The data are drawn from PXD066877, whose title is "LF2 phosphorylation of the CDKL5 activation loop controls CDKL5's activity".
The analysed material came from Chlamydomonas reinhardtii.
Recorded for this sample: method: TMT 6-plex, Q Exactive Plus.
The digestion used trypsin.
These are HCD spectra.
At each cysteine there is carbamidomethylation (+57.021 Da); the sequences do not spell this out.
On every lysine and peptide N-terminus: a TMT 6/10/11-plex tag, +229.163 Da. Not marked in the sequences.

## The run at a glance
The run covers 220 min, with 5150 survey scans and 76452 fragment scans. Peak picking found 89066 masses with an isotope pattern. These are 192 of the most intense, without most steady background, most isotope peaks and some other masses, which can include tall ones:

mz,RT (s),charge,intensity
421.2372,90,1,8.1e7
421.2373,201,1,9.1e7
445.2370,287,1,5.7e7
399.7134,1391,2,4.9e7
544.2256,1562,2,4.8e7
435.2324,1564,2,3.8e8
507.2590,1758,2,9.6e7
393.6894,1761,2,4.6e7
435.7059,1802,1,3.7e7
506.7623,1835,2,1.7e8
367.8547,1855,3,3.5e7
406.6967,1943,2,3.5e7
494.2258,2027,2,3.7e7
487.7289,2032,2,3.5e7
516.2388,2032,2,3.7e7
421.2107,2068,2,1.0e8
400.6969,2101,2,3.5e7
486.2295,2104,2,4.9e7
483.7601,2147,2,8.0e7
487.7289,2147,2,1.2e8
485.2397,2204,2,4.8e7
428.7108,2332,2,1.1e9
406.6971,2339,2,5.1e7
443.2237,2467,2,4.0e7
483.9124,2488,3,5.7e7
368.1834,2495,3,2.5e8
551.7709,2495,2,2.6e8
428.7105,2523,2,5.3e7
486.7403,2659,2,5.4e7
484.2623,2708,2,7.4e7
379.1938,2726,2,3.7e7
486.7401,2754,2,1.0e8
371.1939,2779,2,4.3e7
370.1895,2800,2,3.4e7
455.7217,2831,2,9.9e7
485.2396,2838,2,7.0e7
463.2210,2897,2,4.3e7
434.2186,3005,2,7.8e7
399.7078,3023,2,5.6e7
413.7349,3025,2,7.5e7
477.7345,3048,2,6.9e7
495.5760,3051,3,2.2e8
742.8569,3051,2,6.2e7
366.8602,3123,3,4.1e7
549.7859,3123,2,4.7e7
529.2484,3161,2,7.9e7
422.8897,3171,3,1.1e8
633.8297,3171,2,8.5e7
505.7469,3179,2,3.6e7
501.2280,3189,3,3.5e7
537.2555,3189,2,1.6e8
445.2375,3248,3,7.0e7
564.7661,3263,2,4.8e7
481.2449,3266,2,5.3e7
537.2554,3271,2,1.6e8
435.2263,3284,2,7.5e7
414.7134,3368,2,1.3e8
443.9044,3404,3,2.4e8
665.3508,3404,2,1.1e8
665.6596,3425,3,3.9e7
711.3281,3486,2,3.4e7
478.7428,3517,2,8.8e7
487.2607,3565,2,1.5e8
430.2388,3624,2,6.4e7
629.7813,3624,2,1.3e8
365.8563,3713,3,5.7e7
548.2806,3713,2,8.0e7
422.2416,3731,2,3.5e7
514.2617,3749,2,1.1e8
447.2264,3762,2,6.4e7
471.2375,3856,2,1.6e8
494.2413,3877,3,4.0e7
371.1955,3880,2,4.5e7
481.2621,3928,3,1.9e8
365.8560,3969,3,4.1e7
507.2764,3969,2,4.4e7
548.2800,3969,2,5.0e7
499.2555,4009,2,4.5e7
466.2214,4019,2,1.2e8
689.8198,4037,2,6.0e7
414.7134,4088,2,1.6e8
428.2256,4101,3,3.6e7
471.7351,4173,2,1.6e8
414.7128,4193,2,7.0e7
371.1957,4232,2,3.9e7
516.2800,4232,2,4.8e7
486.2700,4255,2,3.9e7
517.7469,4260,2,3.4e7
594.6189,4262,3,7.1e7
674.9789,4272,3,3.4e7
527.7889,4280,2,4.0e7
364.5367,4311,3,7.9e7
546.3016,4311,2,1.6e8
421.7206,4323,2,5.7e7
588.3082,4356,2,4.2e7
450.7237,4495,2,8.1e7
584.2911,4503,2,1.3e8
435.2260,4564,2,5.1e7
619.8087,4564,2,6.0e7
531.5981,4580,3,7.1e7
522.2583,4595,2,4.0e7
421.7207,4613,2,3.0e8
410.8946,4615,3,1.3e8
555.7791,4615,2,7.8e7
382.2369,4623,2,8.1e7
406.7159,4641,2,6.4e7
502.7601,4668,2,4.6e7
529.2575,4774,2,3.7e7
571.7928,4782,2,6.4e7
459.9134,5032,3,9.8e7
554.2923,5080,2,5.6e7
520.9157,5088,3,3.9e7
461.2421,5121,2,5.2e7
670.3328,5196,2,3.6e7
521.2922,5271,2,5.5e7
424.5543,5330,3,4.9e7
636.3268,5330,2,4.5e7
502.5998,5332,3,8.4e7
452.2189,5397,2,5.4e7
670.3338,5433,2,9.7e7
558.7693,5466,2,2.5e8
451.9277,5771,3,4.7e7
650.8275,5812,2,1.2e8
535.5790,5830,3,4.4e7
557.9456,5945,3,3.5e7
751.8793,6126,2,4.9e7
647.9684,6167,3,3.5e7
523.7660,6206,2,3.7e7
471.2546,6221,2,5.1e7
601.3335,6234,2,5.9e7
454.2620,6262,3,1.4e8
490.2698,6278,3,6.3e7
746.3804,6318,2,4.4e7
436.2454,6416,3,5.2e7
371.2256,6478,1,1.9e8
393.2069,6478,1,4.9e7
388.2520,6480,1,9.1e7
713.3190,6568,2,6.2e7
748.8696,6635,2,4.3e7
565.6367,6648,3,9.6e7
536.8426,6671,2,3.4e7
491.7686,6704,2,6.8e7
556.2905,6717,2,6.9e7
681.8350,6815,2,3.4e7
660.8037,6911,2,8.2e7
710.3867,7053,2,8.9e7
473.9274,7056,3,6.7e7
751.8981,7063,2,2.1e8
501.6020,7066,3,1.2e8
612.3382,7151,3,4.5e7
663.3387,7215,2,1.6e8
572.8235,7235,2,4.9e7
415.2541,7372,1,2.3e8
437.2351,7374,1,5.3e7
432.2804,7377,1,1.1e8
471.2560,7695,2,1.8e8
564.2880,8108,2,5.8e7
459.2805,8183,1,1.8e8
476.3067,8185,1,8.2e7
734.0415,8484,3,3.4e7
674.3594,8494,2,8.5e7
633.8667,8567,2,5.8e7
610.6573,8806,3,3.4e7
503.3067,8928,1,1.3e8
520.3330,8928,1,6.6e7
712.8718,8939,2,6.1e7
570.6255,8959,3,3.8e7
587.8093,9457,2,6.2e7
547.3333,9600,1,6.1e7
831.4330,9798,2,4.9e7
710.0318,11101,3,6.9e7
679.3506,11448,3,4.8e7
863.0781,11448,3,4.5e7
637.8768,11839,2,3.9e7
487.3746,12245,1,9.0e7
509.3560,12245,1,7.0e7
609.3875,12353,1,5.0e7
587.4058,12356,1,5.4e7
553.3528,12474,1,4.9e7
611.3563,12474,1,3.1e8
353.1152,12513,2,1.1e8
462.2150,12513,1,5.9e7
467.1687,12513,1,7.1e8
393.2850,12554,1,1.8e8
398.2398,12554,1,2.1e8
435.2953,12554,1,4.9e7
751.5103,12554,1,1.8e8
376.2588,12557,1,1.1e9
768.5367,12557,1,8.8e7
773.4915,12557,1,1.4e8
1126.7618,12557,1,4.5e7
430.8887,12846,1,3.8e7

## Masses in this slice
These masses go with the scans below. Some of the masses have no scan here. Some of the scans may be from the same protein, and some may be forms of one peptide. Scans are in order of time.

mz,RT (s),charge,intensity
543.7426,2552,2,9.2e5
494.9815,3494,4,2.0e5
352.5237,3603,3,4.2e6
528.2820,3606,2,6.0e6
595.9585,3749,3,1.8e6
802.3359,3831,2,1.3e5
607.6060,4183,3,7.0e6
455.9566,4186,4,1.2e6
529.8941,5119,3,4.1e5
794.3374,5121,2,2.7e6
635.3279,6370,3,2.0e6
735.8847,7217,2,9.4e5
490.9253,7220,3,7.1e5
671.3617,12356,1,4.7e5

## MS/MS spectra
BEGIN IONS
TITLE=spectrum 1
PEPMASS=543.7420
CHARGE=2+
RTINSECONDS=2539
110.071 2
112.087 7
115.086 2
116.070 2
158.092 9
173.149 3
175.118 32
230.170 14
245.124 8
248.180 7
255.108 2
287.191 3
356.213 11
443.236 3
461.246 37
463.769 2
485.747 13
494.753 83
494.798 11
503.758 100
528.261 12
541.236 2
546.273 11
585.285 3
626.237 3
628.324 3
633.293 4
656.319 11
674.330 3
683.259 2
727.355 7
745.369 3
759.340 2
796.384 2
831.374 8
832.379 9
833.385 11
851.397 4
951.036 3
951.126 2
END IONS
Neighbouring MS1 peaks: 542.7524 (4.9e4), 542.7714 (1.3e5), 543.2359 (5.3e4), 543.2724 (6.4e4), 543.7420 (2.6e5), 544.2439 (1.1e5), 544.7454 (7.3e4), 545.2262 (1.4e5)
Suggested sequence: GS[Phospho]GDGAASR
Match confidence: 95%
Identified fragments:
y1 175.118
y5 461.246
y7 633.293
b1 287.191
b4 626.237
b5 683.259
y1-NH3 158.092
y2-NH3 245.124
y5-H2O 443.236
b2-H3PO4 356.213
b4-H3PO4 528.261
b5-H3PO4 585.285
b6-H3PO4 656.319
b7-H3PO4 727.355
p-H3PO4^2+ 494.753
imm(R-NH3) 112.087
tag ion 230.170

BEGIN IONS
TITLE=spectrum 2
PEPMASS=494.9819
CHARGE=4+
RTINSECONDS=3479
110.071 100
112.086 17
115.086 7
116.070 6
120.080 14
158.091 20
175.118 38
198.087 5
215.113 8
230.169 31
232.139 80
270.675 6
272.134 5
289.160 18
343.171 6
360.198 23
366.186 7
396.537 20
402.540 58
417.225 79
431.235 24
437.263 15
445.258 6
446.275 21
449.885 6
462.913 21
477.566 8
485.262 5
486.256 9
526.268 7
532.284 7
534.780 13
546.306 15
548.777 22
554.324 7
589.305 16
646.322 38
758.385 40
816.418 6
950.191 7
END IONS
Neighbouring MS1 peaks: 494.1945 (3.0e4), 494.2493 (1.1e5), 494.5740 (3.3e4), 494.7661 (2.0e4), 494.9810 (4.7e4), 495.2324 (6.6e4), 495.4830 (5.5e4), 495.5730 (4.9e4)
Suggested sequence: RANFDHS[Phospho]GHGGTAAGGR
Match confidence: 99%
Identified fragments:
y1 175.118
y2 232.139
y3 289.160
y4 360.198
y5 431.235
y6 532.284
y7 589.305
y8 646.322
b5^2+ 417.225
y1-NH3 158.091
y2-NH3 215.113
y3-NH3 272.134
y4-NH3 343.171
b3-NH3 554.324
b5-NH3 816.418
b8-H3PO4^2+ 548.777
imm(H) 110.071
imm(R-NH3) 112.086
imm(F) 120.080
tag ion 230.169

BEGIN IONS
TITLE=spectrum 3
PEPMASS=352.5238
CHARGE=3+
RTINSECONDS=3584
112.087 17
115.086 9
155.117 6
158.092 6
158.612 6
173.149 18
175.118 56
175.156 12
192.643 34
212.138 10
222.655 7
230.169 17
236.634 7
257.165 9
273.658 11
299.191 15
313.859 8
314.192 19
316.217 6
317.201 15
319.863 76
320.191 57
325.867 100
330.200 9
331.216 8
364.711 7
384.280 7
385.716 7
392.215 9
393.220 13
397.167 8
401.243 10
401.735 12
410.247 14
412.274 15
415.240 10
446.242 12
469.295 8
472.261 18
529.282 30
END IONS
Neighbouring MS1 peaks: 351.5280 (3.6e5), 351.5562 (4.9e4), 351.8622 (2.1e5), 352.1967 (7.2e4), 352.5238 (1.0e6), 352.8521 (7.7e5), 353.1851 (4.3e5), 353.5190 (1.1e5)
Suggested sequence: S[Phospho]LGGTRR
Match confidence: 99%
Identified fragments:
y1 175.118
y2 331.216
y5^2+ 273.658
y6^2+ 330.200
b1 397.167
y1-NH3 158.092
y2-NH3 314.192
y3-NH3 415.240
y4-NH3 472.261
y4-NH3^2+ 236.634
y5-NH3 529.282
b2-H3PO4 412.274
b3-H3PO4 469.295
p-H3PO4^3+ 319.863
imm(R-NH3) 112.087
tag ion 230.169

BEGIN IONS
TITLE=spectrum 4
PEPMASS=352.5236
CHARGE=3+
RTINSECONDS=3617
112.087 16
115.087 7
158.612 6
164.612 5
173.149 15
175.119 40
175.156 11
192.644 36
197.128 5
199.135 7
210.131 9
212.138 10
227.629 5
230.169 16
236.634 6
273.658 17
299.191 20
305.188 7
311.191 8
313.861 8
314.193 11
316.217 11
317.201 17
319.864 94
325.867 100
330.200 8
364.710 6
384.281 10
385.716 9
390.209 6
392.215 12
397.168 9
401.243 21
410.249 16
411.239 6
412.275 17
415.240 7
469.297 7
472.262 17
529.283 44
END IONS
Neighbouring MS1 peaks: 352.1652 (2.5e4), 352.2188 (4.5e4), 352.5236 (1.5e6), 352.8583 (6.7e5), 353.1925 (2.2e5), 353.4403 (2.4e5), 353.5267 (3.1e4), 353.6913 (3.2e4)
The same precursor as scan 3. Shared peaks include scan 3's b1, y1, y5^2+ and y6^2+.
Suggested sequence: S[Phospho]LGGTRR
Match confidence: 99%
Identified fragments:
y1 175.119
y5^2+ 273.658
y6^2+ 330.200
b1 397.168
y2-NH3 314.193
y3-NH3 415.240
y4-NH3 472.262
y4-NH3^2+ 236.634
y5-NH3 529.283
b2-H3PO4 412.275
b3-H3PO4 469.297
p-H3PO4^3+ 319.864
imm(R-NH3) 112.087
tag ion 230.169

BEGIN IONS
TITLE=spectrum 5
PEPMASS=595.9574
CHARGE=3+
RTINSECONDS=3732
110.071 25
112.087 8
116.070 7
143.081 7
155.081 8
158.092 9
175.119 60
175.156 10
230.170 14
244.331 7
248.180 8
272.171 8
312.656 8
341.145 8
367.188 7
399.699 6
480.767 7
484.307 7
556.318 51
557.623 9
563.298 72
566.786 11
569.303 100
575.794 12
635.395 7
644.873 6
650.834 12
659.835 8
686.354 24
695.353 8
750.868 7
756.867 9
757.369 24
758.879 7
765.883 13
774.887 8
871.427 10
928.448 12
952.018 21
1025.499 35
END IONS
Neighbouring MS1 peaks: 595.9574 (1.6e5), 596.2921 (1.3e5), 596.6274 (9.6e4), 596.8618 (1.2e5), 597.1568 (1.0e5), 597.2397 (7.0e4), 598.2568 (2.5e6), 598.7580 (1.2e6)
Suggested sequence: S[Phospho]ARHPGGEEPAAAAR
Match confidence: 99%
Identified fragments:
y1 175.119
y6 556.318
y9 871.427
y10 928.448
y11 1025.499
y13^2+ 659.835
y14^2+ 695.353
b3^2+ 312.656
y1-NH3 158.092
b9-H3PO4^2+ 566.786
b11-H3PO4^2+ 650.834
b12-H3PO4^2+ 686.354
p-H3PO4^3+ 563.298
int AA 143.081
int PG 155.081
int PGGE 341.145
imm(H) 110.071
imm(R-NH3) 112.087
tag ion 230.170

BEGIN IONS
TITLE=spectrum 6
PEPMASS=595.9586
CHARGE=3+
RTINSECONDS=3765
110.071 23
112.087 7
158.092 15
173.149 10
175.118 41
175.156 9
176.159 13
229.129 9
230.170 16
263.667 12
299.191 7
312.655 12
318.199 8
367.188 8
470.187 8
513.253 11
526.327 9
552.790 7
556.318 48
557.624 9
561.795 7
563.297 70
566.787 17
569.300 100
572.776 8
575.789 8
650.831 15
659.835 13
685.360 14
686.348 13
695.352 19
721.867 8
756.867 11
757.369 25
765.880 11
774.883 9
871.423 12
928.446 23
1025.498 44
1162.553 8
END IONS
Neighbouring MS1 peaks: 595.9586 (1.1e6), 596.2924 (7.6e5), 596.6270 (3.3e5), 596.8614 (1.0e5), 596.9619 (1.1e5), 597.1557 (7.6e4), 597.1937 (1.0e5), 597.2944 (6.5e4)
The same precursor as scan 5. The peaks in common include that scan's b3^2+, y1, y6, y9, y10, y11, y13^2+ and y14^2+.
Suggested sequence: S[Phospho]ARHPGGEEPAAAAR
Match confidence: 99%
Identified fragments:
y1 175.118
y6 556.318
y7 685.360
y9 871.423
y10 928.446
y11 1025.498
y11^2+ 513.253
y12 1162.553
y13^2+ 659.835
y14^2+ 695.352
b3^2+ 312.655
y1-NH3 158.092
y2-NH3 229.129
y12-H2O^2+ 572.776
b3-H3PO4 526.327
b3-H3PO4^2+ 263.667
b9-H3PO4^2+ 566.787
b11-H3PO4^2+ 650.831
b12-H3PO4^2+ 686.348
b13-H3PO4^2+ 721.867
p-H3PO4^3+ 563.297
int PGGEE 470.187
imm(H) 110.071
imm(R-NH3) 112.087
tag ion 230.170

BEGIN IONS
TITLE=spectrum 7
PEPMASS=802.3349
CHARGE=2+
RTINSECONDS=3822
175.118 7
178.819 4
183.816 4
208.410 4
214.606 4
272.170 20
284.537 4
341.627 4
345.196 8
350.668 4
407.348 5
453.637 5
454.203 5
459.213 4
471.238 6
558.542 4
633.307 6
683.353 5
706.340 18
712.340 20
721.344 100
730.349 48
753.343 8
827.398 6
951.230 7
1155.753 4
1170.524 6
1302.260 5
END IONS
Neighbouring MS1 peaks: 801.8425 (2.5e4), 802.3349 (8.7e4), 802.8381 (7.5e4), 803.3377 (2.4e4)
Suggested sequence: DGSGSPSGGM[Oxidation]SS[Phospho]PR
Match confidence: 50%
Lower-ranked matches: DGS[Phospho]GSPSGGM[Oxidation]SSPR, probability 15%; DGSGSPSGGM[Oxidation]S[Phospho]SPR, probability 10%; DGSGSPS[Phospho]GGM[Oxidation]SSPR, probability 10%
The peaks do not settle the modification site.
Identified fragments (first sequence):
y1 175.118
y2 272.170
b1 345.196
b5 633.307
b6 730.349
b3-H2O 471.238
b6-H2O 712.340
p-H3PO4^2+ 753.343

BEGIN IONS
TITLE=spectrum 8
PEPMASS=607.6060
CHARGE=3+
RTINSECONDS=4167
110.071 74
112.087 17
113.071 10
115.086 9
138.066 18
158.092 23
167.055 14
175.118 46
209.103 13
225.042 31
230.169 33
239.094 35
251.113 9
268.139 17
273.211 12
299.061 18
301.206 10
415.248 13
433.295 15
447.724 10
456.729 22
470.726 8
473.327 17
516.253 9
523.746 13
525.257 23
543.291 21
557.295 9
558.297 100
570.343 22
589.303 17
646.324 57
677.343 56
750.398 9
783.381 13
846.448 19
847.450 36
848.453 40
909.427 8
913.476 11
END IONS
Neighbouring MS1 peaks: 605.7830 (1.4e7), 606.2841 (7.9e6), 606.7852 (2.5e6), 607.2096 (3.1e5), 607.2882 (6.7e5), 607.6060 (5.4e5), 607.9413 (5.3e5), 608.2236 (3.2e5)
Relative to scan 2, the neutral mass is about 156.10 Da lighter. Shared peaks include that scan's y1, y7 and y8.
Suggested sequence: ANFDHS[Phospho]GHGGTAAGGR
Match confidence: 99%
Identified fragments:
y1 175.118
y7 589.303
y8 646.324
y9 783.381
b1 301.206
b2 415.248
b4 677.343
y1-NH3 158.092
y11-H3PO4 909.427
y12-H3PO4^2+ 523.746
b7-H3PO4^2+ 470.726
a1 273.211
imm(H) 110.071
imm(R-NH3) 112.087
tag ion 230.169

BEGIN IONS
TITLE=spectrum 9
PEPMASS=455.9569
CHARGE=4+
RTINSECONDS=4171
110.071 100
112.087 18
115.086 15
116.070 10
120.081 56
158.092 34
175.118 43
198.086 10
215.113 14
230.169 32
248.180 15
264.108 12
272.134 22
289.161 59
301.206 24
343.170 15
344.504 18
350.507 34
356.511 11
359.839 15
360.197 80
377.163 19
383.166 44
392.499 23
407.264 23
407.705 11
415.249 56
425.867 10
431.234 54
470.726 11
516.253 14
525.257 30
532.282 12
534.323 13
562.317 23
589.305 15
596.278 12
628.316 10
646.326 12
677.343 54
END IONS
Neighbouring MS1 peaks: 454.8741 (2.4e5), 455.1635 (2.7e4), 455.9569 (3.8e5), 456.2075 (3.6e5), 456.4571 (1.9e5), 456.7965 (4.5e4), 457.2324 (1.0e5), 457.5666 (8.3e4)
The same neutral mass as scan 8, in a different charge state and at about the same time. Shared peaks include scan 8's b1, b2, b4, y1, y7 and y8.
Suggested sequence: ANFDHS[Phospho]GHGGTAAGGR
Match confidence: 99%
Identified fragments:
y1 175.118
y3 289.161
y4 360.197
y5 431.234
y6 532.282
y7 589.305
y8 646.326
b1 301.206
b2 415.249
b3 562.317
b4 677.343
b5^2+ 407.705
b8^3+ 392.499
y1-NH3 158.092
y2-NH3 215.113
y3-NH3 272.134
y4-NH3 343.170
y8-H2O 628.316
b7-H3PO4^2+ 470.726
b10-H3PO4^2+ 596.278
a3 534.323
imm(H) 110.071
imm(R-NH3) 112.087
imm(F) 120.081
tag ion 230.169

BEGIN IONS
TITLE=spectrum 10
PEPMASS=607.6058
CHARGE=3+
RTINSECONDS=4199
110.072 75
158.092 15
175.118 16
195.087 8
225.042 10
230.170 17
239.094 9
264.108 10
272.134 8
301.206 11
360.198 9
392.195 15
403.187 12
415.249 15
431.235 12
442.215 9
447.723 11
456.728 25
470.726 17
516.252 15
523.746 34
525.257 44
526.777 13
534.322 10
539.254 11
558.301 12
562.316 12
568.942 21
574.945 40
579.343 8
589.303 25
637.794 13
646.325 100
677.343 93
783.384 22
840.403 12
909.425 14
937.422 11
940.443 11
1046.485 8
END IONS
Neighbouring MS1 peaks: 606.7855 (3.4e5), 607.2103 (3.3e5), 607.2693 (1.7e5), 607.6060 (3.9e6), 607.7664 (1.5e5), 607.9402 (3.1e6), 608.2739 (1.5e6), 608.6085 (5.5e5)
Same precursor as scan 8. Shared peaks include scan 8's b1, b2, b4, y1, y7, y8 and y9.
Suggested sequence: ANFDHS[Phospho]GHGGTAAGGR
Match confidence: 99%
Identified fragments:
y1 175.118
y4 360.198
y5 431.235
y7 589.303
y8 646.325
y9 783.384
y9^2+ 392.195
y10 840.403
b1 301.206
b2 415.249
b3 562.316
b4 677.343
y1-NH3 158.092
y3-NH3 272.134
y11-H3PO4 909.425
y12-H3PO4 1046.485
y12-H3PO4^2+ 523.746
b6-H3PO4^2+ 442.215
b7-H3PO4 940.443
b7-H3PO4^2+ 470.726
b8-H3PO4^2+ 539.254
a3 534.322
p-H3PO4^3+ 574.945
int GH 195.087
imm(H) 110.072
tag ion 230.170

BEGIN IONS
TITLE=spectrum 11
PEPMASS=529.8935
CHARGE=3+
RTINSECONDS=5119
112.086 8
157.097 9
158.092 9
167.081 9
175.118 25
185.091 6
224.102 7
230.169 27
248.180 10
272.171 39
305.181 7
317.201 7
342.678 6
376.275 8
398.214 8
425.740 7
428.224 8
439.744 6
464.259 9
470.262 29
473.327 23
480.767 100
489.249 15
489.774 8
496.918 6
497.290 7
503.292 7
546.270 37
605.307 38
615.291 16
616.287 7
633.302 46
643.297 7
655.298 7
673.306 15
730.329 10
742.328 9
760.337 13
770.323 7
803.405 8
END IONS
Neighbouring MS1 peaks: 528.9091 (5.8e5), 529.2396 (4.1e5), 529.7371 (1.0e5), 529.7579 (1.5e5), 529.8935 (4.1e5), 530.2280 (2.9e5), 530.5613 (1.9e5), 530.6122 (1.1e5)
Suggested sequence: DGSGSPSGGMSS[Phospho]PR
Match confidence: 85%
Lower-ranked matches: DGSGSPSGGMS[Phospho]SPR, probability 10%
The peaks do not settle the modification site.
Identified fragments (first sequence):
y1 175.118
y2 272.171
b3 489.249
b4 546.270
b5 633.302
y1-NH3 158.092
y4-H3PO4 428.224
y6-H3PO4 616.287
y7-H3PO4 673.306
y8-H3PO4 760.337
b5-H2O 615.291
a1 317.201
a5 605.307
imm(R-NH3) 112.086
tag ion 230.169

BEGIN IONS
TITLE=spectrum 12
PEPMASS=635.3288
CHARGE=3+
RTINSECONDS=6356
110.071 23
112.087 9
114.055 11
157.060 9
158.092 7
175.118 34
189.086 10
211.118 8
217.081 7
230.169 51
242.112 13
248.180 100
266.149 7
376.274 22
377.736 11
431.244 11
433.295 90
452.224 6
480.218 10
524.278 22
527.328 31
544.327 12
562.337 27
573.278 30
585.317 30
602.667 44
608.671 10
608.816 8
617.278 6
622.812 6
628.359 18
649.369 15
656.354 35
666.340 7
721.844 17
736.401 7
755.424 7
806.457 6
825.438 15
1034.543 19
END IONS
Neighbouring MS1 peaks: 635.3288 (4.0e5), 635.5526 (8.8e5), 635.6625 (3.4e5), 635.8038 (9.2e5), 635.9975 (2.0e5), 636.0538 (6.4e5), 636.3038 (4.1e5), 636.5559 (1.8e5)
Suggested sequence: GSGPGAVGGNS[Phospho]ARPLAAR
Match confidence: 90%
Identified fragments:
y1 175.118
y5 527.328
y7^2+ 377.736
b3 431.244
b5 585.317
b6 656.354
b7 755.424
y1-NH3 158.092
a6 628.359
p-H3PO4^3+ 602.667
int SGP 242.112
imm(R-NH3) 112.087
tag ion 230.169

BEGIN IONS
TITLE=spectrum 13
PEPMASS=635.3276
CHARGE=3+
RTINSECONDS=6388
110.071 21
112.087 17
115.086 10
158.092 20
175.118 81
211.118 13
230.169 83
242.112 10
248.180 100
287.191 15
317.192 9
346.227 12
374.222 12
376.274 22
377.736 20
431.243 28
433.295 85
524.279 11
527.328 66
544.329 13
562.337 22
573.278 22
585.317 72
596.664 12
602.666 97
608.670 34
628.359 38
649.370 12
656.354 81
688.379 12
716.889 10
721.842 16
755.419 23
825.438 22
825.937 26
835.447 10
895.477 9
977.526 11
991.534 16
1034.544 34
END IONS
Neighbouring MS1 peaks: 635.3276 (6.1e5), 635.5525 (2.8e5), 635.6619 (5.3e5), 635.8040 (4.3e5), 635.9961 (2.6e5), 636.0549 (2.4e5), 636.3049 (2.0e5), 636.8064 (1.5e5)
The same precursor as scan 12. Shared peaks include scan 12's b3, b5, b6, b7, y1, y5 and y7^2+.
Suggested sequence: GSGPGAVGGNS[Phospho]ARPLAAR
Match confidence: 99%
Identified fragments:
y1 175.118
y3 317.192
y5 527.328
y7^2+ 377.736
b1 287.191
b2 374.222
b3 431.243
b5 585.317
b6 656.354
b7 755.419
y1-NH3 158.092
y15-H3PO4^2+ 688.379
y16-H3PO4^2+ 716.889
a2 346.227
a6 628.359
p-H3PO4^3+ 602.666
int SGP 242.112
imm(R-NH3) 112.087
tag ion 230.169

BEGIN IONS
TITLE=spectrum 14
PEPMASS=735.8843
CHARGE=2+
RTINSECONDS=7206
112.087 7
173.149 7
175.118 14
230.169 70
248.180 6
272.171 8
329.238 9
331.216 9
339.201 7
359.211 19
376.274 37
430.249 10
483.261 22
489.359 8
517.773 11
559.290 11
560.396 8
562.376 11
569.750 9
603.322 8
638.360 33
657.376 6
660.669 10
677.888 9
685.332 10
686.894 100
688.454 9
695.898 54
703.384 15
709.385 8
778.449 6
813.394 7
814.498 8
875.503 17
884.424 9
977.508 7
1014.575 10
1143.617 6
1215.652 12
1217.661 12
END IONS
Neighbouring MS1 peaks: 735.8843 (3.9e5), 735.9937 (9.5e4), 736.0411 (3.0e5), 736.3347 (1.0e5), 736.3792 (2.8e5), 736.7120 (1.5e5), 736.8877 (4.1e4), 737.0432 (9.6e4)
Suggested sequence: EAEGS[Phospho]GAALK
Match confidence: 99%
Identified fragments:
y1 376.274
y2 489.359
y3 560.396
y5 688.454
b1 359.211
b2 430.249
b3 559.290
y7-H3PO4 814.498
y9-H3PO4 1014.575
b5-H3PO4 685.332
b7-H3PO4 813.394
b8-H3PO4 884.424
a1 331.216
p-H3PO4^2+ 686.894
tag ion 230.169

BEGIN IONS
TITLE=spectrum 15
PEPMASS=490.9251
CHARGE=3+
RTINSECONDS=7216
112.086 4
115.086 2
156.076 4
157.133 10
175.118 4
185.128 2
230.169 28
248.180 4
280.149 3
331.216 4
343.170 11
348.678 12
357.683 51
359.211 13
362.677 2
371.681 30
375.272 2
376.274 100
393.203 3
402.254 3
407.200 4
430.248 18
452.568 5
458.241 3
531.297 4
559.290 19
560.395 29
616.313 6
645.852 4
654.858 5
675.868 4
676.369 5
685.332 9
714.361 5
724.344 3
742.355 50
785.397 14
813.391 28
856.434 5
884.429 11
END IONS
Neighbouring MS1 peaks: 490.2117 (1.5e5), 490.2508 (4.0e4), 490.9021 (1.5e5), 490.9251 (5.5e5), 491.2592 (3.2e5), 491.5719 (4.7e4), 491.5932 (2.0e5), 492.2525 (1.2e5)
Same neutral mass as scan 14, in a different charge state and at about the same time. Recurring here: that scan's b1, b2, b3, y1 and y3.
Suggested sequence: EAEGS[Phospho]GAALK
Match confidence: 99%
Identified fragments:
y1 376.274
y3 560.395
b1 359.211
b2 430.248
b3 559.290
b4 616.313
b5-H3PO4 685.332
b6-H3PO4 742.355
b7-H3PO4 813.391
b8-H3PO4 884.429
a1 331.216
a2 402.254
a3 531.297
int AL-CO 157.133
int AL 185.128
tag ion 230.169

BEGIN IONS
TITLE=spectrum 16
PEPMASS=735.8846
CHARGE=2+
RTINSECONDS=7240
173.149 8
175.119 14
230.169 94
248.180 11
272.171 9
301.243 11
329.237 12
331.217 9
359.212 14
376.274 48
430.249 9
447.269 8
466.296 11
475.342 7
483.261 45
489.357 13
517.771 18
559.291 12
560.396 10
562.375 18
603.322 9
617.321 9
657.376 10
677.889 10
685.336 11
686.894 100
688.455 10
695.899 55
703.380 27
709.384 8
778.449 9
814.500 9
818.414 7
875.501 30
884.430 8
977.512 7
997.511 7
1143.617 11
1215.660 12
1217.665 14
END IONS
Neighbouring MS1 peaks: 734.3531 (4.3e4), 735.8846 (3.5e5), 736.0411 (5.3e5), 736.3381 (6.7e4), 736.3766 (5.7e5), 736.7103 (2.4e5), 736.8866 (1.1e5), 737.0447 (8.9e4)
Same precursor as scan 14. Shared peaks include scan 14's b1, b2, b3, y1, y2, y3 and y5.
Suggested sequence: EAEGS[Phospho]GAALK
Match confidence: 99%
Identified fragments:
y1 376.274
y2 489.357
y3 560.396
y5 688.455
b1 359.212
b2 430.249
b3 559.291
y7-H3PO4 814.500
b5-H3PO4 685.336
b8-H3PO4 884.430
b9-H3PO4 997.511
a1 331.217
p-H3PO4^2+ 686.894
tag ion 230.169

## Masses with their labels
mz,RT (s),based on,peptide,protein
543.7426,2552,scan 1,GS[Phospho]GDGAASR,PAS domain-containing protein (A0A2K3DGK9)
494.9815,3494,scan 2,RANFDHS[Phospho]GHGGTAAGGR,PAS domain-containing protein (A0A2K3DGK9)
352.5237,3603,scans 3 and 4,S[Phospho]LGGTRR,PAS domain-containing protein (A0A2K3DGK9)
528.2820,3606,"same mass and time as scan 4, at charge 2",S[Phospho]LGGTRR,PAS domain-containing protein (A0A2K3DGK9)
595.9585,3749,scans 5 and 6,S[Phospho]ARHPGGEEPAAAAR,PAS domain-containing protein (A0A2K3DGK9)
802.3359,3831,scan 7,DGSGSPSGGM[Oxidation]SS[Phospho]PR (site uncertain),PAS domain-containing protein (A0A2K3DGK9)
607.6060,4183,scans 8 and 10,ANFDHS[Phospho]GHGGTAAGGR,PAS domain-containing protein (A0A2K3DGK9)
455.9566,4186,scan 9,ANFDHS[Phospho]GHGGTAAGGR,PAS domain-containing protein (A0A2K3DGK9)
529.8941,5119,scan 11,DGSGSPSGGMSS[Phospho]PR (site uncertain),PAS domain-containing protein (A0A2K3DGK9)
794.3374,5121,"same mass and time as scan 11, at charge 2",DGSGSPSGGMSS[Phospho]PR (site uncertain),PAS domain-containing protein (A0A2K3DGK9)
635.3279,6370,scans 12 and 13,GSGPGAVGGNS[Phospho]ARPLAAR,PAS domain-containing protein (A0A2K3DGK9)
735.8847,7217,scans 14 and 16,EAEGS[Phospho]GAALK,PAS domain-containing protein (A0A2K3DGK9)
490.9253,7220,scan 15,EAEGS[Phospho]GAALK,PAS domain-containing protein (A0A2K3DGK9)
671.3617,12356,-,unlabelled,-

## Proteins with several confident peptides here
- Scans 1, 2, 3, 4, 5, 6, 7, 8, 9, 10, 11, 12, 13, 14, 15 and 16: 8 peptides of PAS domain-containing protein (CHLRE_08g362050v5, A0A2K3DGK9). These scans cover residues 1379-1392, 1594-1600, 1708-1725, 1811-1820, 1879-1887, 1889-1903 and 2296-2312 of its 2854 residues.